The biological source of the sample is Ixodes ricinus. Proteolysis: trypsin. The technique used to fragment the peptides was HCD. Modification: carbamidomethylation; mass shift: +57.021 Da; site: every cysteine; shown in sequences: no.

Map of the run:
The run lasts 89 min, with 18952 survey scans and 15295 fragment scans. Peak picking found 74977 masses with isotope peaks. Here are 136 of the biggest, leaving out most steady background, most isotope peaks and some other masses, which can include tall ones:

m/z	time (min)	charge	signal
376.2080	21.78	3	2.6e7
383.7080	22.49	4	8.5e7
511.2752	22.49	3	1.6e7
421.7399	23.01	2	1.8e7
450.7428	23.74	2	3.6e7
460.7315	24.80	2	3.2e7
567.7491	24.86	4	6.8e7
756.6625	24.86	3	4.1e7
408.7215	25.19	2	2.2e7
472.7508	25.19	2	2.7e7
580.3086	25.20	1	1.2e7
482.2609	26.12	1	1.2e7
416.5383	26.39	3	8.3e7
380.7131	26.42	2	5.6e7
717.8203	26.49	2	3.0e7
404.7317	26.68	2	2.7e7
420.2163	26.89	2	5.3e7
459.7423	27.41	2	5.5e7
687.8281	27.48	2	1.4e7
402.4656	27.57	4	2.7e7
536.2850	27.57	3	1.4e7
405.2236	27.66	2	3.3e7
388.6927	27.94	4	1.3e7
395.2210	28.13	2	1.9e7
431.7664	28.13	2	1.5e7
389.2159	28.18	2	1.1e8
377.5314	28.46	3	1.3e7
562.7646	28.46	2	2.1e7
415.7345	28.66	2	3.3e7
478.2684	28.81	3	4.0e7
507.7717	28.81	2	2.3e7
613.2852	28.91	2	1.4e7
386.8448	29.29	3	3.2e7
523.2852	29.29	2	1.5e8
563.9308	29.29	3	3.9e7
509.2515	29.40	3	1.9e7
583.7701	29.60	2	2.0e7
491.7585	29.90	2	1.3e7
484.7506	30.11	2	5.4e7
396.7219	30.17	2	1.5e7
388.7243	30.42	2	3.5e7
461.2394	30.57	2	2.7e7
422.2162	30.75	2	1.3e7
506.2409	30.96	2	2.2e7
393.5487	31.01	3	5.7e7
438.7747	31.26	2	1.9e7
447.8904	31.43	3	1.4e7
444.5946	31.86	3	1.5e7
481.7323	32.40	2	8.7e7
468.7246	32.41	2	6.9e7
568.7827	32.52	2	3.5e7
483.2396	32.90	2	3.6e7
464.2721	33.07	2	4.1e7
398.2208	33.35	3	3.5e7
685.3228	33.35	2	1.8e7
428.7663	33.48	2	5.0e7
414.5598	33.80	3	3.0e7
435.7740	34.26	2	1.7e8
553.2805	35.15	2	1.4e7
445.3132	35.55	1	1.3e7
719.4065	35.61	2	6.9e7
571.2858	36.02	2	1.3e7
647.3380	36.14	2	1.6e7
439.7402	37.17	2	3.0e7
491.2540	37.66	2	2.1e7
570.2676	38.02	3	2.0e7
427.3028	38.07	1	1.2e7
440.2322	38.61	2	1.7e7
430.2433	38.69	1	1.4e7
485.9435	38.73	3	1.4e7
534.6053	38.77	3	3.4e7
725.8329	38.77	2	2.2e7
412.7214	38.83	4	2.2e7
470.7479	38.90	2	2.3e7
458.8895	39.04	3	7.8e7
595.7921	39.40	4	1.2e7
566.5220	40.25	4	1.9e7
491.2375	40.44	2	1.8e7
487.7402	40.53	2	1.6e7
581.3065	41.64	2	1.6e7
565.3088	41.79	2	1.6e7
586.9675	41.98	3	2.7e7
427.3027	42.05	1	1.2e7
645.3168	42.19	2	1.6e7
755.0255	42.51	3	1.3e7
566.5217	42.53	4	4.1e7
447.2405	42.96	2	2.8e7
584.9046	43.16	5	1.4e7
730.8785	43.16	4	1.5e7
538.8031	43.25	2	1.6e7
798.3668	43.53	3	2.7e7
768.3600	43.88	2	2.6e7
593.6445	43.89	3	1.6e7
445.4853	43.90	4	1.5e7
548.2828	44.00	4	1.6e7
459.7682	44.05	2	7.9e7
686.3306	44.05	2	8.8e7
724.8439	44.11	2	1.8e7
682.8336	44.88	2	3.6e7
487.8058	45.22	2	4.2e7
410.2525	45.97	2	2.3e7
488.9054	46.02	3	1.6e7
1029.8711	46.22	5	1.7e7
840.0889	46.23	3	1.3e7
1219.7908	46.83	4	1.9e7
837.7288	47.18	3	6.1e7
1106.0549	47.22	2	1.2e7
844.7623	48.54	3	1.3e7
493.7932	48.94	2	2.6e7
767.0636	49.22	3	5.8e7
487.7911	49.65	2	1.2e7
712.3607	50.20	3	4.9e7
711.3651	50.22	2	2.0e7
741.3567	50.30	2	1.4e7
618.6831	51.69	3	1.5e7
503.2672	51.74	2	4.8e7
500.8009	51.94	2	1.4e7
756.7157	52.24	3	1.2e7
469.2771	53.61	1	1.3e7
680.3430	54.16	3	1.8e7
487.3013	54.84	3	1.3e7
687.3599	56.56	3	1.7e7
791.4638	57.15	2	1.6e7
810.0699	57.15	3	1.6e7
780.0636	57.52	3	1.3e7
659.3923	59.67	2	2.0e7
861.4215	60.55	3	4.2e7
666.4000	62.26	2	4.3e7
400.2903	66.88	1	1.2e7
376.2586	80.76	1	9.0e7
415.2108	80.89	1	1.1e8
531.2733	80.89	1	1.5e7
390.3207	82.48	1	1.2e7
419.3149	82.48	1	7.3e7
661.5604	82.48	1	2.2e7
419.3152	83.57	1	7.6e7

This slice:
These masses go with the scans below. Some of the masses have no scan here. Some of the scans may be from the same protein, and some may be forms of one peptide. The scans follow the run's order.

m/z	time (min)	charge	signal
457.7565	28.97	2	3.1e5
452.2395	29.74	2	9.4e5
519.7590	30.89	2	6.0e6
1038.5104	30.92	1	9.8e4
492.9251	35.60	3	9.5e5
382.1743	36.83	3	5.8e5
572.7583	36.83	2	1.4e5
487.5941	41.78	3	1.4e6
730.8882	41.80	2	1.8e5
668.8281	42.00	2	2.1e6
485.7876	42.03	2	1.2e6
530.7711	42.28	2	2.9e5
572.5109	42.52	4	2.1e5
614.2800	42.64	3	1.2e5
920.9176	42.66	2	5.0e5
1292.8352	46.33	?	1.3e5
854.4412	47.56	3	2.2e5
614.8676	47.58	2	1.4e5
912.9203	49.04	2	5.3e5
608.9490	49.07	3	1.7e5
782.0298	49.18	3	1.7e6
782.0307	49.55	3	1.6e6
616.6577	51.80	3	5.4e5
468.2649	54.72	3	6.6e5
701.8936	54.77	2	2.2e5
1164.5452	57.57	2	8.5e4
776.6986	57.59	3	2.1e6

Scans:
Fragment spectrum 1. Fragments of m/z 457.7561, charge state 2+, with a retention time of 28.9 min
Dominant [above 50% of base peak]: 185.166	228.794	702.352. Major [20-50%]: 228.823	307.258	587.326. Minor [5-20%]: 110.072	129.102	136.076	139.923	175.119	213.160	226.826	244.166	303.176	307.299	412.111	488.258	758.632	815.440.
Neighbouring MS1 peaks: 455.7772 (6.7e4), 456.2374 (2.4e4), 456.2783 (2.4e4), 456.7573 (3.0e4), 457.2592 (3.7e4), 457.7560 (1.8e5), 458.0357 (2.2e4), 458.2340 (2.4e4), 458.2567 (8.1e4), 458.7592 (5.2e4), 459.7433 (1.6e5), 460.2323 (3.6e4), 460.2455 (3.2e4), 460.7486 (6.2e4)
Annotated peaks:
y1: 175.119
a2: 185.166
b2: 213.160
y3: 303.176
y6: 587.326
y7: 702.352
y8: 815.440
Assignment: VIDGNLAGR (very strong, 99%)
Source protein: Putative secreted protein (V5H3J1)

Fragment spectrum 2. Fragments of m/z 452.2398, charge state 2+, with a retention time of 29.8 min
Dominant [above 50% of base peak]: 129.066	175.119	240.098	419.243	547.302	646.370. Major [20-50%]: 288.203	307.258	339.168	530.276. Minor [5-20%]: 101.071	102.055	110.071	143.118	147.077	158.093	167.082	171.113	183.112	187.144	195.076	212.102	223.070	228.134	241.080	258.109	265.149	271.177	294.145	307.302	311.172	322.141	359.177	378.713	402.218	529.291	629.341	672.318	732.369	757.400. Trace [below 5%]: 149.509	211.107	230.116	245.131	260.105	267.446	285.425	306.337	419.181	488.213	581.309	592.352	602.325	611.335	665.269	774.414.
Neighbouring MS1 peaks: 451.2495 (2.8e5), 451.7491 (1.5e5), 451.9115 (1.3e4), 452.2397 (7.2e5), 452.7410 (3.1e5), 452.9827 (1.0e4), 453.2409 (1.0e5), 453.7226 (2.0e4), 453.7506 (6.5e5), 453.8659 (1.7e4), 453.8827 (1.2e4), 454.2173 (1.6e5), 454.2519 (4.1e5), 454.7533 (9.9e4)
Annotated peaks:
imm(Q): 101.071
a1: 102.055
y1-NH3: 158.093
y1: 175.119
int QV: 228.134
a2: 230.116
b2-H2O: 240.098
b2-NH3: 241.080
int ML: 245.131
b2: 258.109
int QM: 260.105
y2-NH3: 271.177
y2: 288.203
b3-H2O: 339.168
int VQM: 359.177
y3-NH3: 402.218
y3: 419.243
y4-H2O: 529.291
y4-NH3: 530.276
y4: 547.302
y5-NH3: 629.341
y5: 646.370
y6-NH3: 757.400
Assignment: EQVQMLR (very strong, 99%)
Source protein: Putative calmodulin (A0A0K8RNT9)

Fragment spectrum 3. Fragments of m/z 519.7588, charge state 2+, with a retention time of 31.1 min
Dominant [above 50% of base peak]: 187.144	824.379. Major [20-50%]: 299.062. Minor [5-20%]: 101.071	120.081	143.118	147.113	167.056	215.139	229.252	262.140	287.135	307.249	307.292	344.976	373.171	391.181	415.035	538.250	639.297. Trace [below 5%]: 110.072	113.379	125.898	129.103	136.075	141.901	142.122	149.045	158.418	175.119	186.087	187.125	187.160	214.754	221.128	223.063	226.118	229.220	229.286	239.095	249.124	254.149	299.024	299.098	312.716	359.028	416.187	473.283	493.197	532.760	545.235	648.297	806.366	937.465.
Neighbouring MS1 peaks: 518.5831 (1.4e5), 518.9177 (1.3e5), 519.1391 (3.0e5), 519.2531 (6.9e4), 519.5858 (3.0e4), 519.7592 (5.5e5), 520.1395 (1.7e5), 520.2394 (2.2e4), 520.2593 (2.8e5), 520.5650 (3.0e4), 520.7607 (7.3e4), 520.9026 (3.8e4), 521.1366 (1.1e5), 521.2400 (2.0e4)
Annotated peaks:
imm(Q): 101.071
imm(F): 120.081
y1-H2O: 129.103
y1: 147.113
int GQ: 186.087
a2: 187.144
b2: 215.139
int TF-CO: 221.128
int TF: 249.124
b3-H2O: 254.149
y2: 262.140
int GQT: 287.135
y3-H2O: 373.171
y3: 391.181
y4: 538.250
y5: 639.297
y7-H2O: 806.366
y7: 824.379
y8: 937.465
Assignment: TLGQTFEDK (very strong, 99%)
Source protein: Putative calmodulin (A0A0K8RNT9)

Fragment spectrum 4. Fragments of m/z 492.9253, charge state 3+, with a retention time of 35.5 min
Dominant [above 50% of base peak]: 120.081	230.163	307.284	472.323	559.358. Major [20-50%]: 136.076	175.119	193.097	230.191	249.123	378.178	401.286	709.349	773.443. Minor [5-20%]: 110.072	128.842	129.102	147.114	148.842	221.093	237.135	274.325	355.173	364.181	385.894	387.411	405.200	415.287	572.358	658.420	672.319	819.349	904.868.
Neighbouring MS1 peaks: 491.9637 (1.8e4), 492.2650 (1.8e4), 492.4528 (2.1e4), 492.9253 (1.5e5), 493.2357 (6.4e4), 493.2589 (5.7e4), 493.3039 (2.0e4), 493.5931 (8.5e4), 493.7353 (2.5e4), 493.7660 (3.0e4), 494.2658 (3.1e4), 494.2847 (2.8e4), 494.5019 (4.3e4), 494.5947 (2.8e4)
Annotated peaks:
imm(H): 110.072
imm(Y): 136.076
y1: 175.119
a2: 193.097
b2: 221.093
int VH: 237.135
y3: 401.286
y4: 472.323
y5: 559.358
y6: 658.420
b6: 672.319
b7: 819.349
Assignment: GYVHTNM[Oxidation]VSAILR (very strong, 99%)
Source protein: Putative calmodulin (A0A0K8RNT9)

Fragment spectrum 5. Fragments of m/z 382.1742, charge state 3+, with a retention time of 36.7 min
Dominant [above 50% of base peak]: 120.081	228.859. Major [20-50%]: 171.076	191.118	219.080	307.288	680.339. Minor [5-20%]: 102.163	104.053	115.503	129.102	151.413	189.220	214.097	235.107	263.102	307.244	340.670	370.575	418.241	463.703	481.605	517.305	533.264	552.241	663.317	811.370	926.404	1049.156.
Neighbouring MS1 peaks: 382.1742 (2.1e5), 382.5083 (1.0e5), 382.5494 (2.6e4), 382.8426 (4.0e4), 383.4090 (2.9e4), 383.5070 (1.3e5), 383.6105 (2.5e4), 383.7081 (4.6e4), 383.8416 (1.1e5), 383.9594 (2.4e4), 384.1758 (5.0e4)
Annotated peaks:
imm(M): 104.053
imm(F): 120.081
y1-H2O: 129.102
a2: 191.118
int FD-CO: 235.107
int FD: 263.102
y5 2+: 340.670
y3: 418.241
y7 2+: 463.703
y4: 533.264
y5-NH3: 663.317
y5: 680.339
y6: 811.370
y7: 926.404
Assignment: AFDMFDRDK (very strong, 99%)
Source protein: Putative calmodulin (A0A0K8RNT9)

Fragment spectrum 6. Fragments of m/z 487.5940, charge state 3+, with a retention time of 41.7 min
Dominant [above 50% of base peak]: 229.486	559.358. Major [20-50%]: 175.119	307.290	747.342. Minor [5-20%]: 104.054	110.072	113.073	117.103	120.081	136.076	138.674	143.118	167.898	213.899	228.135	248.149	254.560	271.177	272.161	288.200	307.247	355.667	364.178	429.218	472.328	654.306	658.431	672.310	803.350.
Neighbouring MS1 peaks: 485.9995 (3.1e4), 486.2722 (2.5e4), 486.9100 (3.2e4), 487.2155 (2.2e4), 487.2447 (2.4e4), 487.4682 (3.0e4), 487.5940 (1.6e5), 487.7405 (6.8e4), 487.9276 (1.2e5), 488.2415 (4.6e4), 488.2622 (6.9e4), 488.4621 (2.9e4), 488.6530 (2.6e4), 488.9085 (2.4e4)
Relative to scan 4, the neutral mass is about 15.99 Da lighter. Shared peaks include scan 4's b6, y1, y4, y5 and y6. Shifted by that mass: scan 4's b7 to 803.350.
Annotated peaks:
imm(M): 104.054
imm(H): 110.072
imm(Y): 136.076
y1: 175.119
y2-NH3: 271.177
int SAI: 272.161
y2: 288.200
y4: 472.328
y5: 559.358
b6-H2O: 654.306
y6: 658.431
b6: 672.310
b7: 803.350
Assignment: GYVHTNMVSAILR (very strong, 99%)
Source protein: Putative calmodulin (A0A0K8RNT9)

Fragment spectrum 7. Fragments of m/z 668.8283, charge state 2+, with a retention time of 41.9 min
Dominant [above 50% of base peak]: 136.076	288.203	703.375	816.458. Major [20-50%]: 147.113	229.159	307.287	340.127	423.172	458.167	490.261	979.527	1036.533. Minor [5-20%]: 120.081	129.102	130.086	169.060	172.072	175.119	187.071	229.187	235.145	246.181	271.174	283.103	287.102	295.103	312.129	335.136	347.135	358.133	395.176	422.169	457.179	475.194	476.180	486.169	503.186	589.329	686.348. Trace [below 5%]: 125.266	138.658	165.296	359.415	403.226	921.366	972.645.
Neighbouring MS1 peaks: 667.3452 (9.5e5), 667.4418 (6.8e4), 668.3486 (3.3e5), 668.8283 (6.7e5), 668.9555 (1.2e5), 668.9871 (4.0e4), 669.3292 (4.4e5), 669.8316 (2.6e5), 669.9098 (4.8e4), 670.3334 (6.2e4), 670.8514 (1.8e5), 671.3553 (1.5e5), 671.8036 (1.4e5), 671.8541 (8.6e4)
Annotated peaks:
imm(Y): 136.076
b2-H2O: 169.060
int GN: 172.072
y1: 175.119
b2: 187.071
y2-NH3: 271.174
b3-H2O: 283.103
y2: 288.203
int NGY: 335.136
b4-H2O: 340.127
b4: 358.133
y3: 403.226
y4: 490.261
b5-H2O: 503.186
y5: 589.329
y6-NH3: 686.348
y6: 703.375
y7: 816.458
y8: 979.527
y9: 1036.533
Assignment: EGNGYINVSDLR (very strong, 99%)
Source protein: Putative calmodulin (A0A0K8RNT9)

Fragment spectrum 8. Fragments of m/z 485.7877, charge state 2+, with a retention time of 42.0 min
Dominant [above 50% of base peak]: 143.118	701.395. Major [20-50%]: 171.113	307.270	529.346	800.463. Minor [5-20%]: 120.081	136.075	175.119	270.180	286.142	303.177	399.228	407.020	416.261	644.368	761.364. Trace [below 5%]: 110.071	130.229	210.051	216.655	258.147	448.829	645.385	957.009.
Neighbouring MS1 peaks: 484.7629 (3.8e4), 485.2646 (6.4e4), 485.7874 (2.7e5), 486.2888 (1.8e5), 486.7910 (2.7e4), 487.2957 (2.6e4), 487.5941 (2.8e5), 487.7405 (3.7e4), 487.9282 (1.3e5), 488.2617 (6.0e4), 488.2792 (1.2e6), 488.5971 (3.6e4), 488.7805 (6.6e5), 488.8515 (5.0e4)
Annotated peaks:
a2: 143.118
b2: 171.113
y1: 175.119
b3: 270.180
int GDI: 286.142
y2: 303.177
y3: 416.261
y4: 529.346
y5: 644.368
y6: 701.395
y7: 800.463
Assignment: GLVGDIIQR (very strong, 99%)
Source protein: Nucleoside diphosphate kinase (A0A0K8R3L7)

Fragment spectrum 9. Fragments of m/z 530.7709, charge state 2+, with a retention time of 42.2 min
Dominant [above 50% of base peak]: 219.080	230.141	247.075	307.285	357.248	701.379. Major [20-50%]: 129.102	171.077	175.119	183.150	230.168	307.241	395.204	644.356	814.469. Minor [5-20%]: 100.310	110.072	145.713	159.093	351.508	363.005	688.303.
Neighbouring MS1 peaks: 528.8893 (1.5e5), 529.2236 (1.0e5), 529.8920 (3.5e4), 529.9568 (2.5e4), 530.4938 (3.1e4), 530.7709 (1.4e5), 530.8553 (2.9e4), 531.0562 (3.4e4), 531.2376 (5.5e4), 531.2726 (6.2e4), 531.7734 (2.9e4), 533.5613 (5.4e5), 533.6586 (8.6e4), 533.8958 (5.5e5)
Annotated peaks:
y1-H2O: 129.102
a2: 219.080
b2: 247.075
y3: 357.248
y6: 644.356
y7: 701.379
y8: 814.469
Assignment: DMIGATDPLK (strong, 90%)
Source protein: Nucleoside diphosphate kinase (A0A0K8R3L7)

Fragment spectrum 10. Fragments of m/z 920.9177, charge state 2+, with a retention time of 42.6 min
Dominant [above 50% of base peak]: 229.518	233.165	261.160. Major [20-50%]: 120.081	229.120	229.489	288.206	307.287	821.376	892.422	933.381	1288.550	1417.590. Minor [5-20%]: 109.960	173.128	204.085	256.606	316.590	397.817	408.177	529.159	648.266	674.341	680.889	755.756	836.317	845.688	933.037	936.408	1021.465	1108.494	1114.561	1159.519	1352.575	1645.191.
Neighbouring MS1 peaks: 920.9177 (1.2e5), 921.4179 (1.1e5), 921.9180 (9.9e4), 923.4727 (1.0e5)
Annotated peaks:
imm(F): 120.081
a2: 233.165
b2: 261.160
y2: 288.206
y5: 674.341
y6: 821.376
y7: 892.422
y8: 1021.465
y9: 1108.494
y10-CH4SO: 1159.519
y11: 1352.575
Assignment: FLVEEDSEAM[Oxidation]QEELR (very strong, 99%)
Source protein: Putative calmodulin (A0A0K8RNT9)

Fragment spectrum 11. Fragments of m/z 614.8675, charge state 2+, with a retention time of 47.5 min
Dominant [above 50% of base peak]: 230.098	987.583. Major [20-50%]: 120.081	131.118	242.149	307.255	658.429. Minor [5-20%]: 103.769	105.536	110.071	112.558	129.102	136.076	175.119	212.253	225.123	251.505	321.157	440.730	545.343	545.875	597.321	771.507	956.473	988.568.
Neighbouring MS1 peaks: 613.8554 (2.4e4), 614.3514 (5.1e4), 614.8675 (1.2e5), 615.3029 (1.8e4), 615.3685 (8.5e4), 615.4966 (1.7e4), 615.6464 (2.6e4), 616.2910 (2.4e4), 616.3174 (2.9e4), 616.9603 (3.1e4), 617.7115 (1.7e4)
Annotated peaks:
y1: 175.119
b2-NH3: 225.123
b2: 242.149
y5: 545.343
y6: 658.429
y7: 771.507
y9: 987.583
Assignment: LQSEILGVITR (very strong, 99%)
Source protein: Putative secreted protein (V5H3J1)

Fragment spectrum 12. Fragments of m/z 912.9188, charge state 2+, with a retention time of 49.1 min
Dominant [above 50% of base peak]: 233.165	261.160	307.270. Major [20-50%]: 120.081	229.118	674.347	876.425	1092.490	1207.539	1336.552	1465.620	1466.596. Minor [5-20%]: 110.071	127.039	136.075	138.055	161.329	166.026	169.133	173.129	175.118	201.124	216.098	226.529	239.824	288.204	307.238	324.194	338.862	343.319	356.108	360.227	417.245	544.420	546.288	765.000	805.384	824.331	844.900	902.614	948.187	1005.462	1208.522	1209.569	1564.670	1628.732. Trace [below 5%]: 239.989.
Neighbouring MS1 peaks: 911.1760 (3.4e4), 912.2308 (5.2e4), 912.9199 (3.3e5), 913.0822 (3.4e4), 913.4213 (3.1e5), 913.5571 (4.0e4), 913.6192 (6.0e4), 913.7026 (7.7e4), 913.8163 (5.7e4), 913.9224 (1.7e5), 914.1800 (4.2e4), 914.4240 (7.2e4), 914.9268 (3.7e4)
Relative to scan 10, the neutral mass is about 16.00 Da lighter. The peaks in common include scan 10's b2, y2 and y5. Moved by the same mass: that scan's y6 to 805.384, y7 to 876.425, y8 to 1005.462, y9 to 1092.490, y11 to 1336.552.
Annotated peaks:
imm(F): 120.081
y1: 175.118
int VE-CO: 201.124
int VE: 229.118
a2: 233.165
b2: 261.160
y2: 288.204
b3: 360.227
y3: 417.245
y4: 546.288
y5: 674.347
y6: 805.384
y7: 876.425
y8: 1005.462
y9: 1092.490
y10: 1207.539
y11: 1336.552
y12: 1465.620
y13: 1564.670
Assignment: FLVEEDSEAMQEELR (very strong, 99%)
Source protein: Putative calmodulin (A0A0K8RNT9)

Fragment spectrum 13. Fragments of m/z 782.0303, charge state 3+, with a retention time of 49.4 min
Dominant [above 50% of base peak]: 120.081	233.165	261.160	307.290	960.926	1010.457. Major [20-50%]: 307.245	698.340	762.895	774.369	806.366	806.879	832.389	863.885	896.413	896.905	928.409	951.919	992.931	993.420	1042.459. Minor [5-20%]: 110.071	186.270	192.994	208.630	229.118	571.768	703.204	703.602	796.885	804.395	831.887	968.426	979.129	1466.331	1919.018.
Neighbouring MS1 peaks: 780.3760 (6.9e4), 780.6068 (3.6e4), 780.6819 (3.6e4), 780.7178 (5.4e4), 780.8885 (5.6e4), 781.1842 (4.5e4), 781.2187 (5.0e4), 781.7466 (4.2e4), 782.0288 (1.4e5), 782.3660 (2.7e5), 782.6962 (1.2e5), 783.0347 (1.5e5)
Annotated peaks:
imm(F): 120.081
a2: 233.165
b2: 261.160
y11 2+: 698.340
y13-CH4SO 2+: 774.369
y13 2+: 806.366
y14-CH4SO 2+: 831.887
y14-CH4SO 2+ isotope: 832.389
y14 2+: 863.885
y15-CH4SO 2+: 896.413
y15 2+: 928.409
y16-CH4SO 2+: 960.926
y16 2+: 992.931
y17 2+: 1042.459
Assignment: FLVEEDSEAM[Oxidation]QEELREAFR (strong, 90%)
Source protein: Putative calmodulin (A0A0K8RNT9)

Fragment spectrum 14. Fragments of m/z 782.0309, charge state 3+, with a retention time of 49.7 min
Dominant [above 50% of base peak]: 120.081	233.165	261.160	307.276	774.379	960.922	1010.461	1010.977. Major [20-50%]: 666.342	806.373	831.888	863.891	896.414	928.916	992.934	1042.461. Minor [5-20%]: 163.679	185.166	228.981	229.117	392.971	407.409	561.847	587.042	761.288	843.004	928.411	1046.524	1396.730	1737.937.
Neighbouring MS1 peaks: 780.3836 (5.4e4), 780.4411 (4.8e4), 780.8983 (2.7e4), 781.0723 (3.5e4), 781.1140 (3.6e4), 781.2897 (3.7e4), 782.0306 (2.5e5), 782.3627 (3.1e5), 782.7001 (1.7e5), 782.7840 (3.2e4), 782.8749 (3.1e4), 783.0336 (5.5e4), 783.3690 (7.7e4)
The same precursor as scan 13 and at about the same time. Recurring here: scan 13's b2, y13 2+, y14 2+, y15 2+, y16 2+ and y17 2+.
Annotated peaks:
imm(F): 120.081
int VE: 229.117
a2: 233.165
b2: 261.160
y13-CH4SO 2+: 774.379
y13 2+: 806.373
y14-CH4SO 2+: 831.888
y14 2+: 863.891
y15-CH4SO 2+: 896.414
y15 2+: 928.411
y15 2+ isotope: 928.916
y16 2+: 992.934
y17-CH4SO 2+: 1010.461
y17 2+: 1042.461
Assignment: FLVEEDSEAM[Oxidation]QEELREAFR (strong, 90%)
Source protein: Putative calmodulin (A0A0K8RNT9)

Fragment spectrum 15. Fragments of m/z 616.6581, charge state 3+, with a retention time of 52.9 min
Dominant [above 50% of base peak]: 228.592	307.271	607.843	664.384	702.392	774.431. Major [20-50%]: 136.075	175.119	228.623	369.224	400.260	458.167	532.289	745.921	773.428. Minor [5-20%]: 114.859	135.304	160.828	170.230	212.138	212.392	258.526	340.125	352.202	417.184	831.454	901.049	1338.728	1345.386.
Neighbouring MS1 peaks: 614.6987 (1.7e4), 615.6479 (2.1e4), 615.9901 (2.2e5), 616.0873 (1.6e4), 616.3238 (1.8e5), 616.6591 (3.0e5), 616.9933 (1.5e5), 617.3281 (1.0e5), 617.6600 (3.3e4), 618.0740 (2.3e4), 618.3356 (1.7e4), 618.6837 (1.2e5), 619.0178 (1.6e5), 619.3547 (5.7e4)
Annotated peaks:
imm(Y): 136.075
y1: 175.119
b4-H2O: 340.125
y6 2+: 400.260
y10 2+: 607.843
y11 2+: 664.384
y12 2+: 745.921
y13 2+: 774.431
y14 2+: 831.454
Assignment: EGNGYINVSDLREILR (strong, 90%)
Source protein: Putative calmodulin (A0A0K8RNT9)

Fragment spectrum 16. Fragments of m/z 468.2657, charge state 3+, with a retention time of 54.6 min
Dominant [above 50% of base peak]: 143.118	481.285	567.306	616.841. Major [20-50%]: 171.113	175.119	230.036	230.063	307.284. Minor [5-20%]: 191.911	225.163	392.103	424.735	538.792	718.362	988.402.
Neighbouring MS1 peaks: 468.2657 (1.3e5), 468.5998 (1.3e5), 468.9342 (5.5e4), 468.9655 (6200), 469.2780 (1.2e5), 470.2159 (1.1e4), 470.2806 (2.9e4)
Annotated peaks:
a2: 143.118
b2: 171.113
y1: 175.119
y6 2+: 424.735
y7 2+: 481.285
y8 2+: 538.792
y9 2+: 567.306
y10 2+: 616.841
y5-NH3: 718.362
Assignment: GLVGDIIQRFER (very strong, 99%)
Source protein: Nucleoside diphosphate kinase (A0A0K8R3L7)

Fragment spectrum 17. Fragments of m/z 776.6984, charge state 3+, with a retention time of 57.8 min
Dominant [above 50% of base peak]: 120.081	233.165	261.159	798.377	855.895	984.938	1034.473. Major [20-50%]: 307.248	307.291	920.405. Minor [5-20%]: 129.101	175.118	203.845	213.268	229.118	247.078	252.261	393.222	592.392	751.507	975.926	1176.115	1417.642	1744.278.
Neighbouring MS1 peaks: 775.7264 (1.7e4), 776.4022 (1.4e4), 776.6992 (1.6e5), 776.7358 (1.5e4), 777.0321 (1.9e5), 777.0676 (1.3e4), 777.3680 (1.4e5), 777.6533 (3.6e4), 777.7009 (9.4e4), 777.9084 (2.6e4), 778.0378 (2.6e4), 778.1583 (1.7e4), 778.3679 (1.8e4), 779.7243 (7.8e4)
Compared with scan 13, the neutral mass is about 16.00 Da lighter. The peaks in common include that scan's b2. Moved by the same mass, divided by the ion's charge: scan 13's y13 2+ to 798.377, y14 2+ to 855.895, y15 2+ to 920.405, y16 2+ to 984.938, y17 2+ to 1034.473.
Annotated peaks:
imm(F): 120.081
y1: 175.118
int VE: 229.118
a2: 233.165
b2: 261.159
y3: 393.222
y13 2+: 798.377
y14 2+: 855.895
y15 2+: 920.405
y16-H2O 2+: 975.926
y16 2+: 984.938
y17 2+: 1034.473
Assignment: FLVEEDSEAMQEELREAFR (strong, 90%)
Source protein: Putative calmodulin (A0A0K8RNT9)

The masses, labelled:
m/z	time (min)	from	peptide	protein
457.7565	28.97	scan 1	VIDGNLAGR	Putative secreted protein (V5H3J1)
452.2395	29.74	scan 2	EQVQMLR	Putative calmodulin (A0A0K8RNT9)
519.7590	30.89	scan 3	TLGQTFEDK	Putative calmodulin (A0A0K8RNT9)
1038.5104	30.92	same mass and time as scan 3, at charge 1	TLGQTFEDK	Putative calmodulin (A0A0K8RNT9)
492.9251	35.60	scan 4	GYVHTNM[Oxidation]VSAILR	Putative calmodulin (A0A0K8RNT9)
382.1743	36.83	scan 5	AFDMFDRDK	Putative calmodulin (A0A0K8RNT9)
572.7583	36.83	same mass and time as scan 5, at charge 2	AFDMFDRDK	Putative calmodulin (A0A0K8RNT9)
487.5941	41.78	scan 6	GYVHTNMVSAILR	Putative calmodulin (A0A0K8RNT9)
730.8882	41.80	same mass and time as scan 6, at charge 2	GYVHTNMVSAILR	Putative calmodulin (A0A0K8RNT9)
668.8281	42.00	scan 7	EGNGYINVSDLR	Putative calmodulin (A0A0K8RNT9)
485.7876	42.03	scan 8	GLVGDIIQR	Nucleoside diphosphate kinase (A0A0K8R3L7)
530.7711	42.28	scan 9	DMIGATDPLK	Nucleoside diphosphate kinase (A0A0K8R3L7)
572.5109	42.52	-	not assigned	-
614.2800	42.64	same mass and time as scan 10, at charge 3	FLVEEDSEAM[Oxidation]QEELR	Putative calmodulin (A0A0K8RNT9)
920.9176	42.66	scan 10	FLVEEDSEAM[Oxidation]QEELR	Putative calmodulin (A0A0K8RNT9)
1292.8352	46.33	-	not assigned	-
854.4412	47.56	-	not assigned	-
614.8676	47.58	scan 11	LQSEILGVITR	Putative secreted protein (V5H3J1)
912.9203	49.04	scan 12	FLVEEDSEAMQEELR	Putative calmodulin (A0A0K8RNT9)
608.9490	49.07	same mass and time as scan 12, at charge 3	FLVEEDSEAMQEELR	Putative calmodulin (A0A0K8RNT9)
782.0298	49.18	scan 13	FLVEEDSEAM[Oxidation]QEELREAFR	Putative calmodulin (A0A0K8RNT9)
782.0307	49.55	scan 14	FLVEEDSEAM[Oxidation]QEELREAFR	Putative calmodulin (A0A0K8RNT9)
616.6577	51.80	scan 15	EGNGYINVSDLREILR	Putative calmodulin (A0A0K8RNT9)
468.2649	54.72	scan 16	GLVGDIIQRFER	Nucleoside diphosphate kinase (A0A0K8R3L7)
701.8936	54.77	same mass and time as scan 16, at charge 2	GLVGDIIQRFER	Nucleoside diphosphate kinase (A0A0K8R3L7)
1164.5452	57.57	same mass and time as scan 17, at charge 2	FLVEEDSEAMQEELREAFR	Putative calmodulin (A0A0K8RNT9)
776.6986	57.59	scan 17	FLVEEDSEAMQEELREAFR	Putative calmodulin (A0A0K8RNT9)

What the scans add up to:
- Scans 1 and 11: 2 peptides of Putative secreted protein (V5H3J1). These scans cover residues 445-455 and 703-711 of its 812 residues.
- Scans 2, 3, 4, 5, 6, 7, 10, 12, 13, 14, 15 and 17: 8 peptides of Putative calmodulin (A0A0K8RNT9). These scans cover residues 52-58, 60-68, 70-91, 120-138 and 143-158 of its 196 residues.
- Scans 8, 9 and 16: 3 peptides of Nucleoside diphosphate kinase (A0A0K8R3L7). These scans cover residues 19-30 and 89-98 of its 152 residues.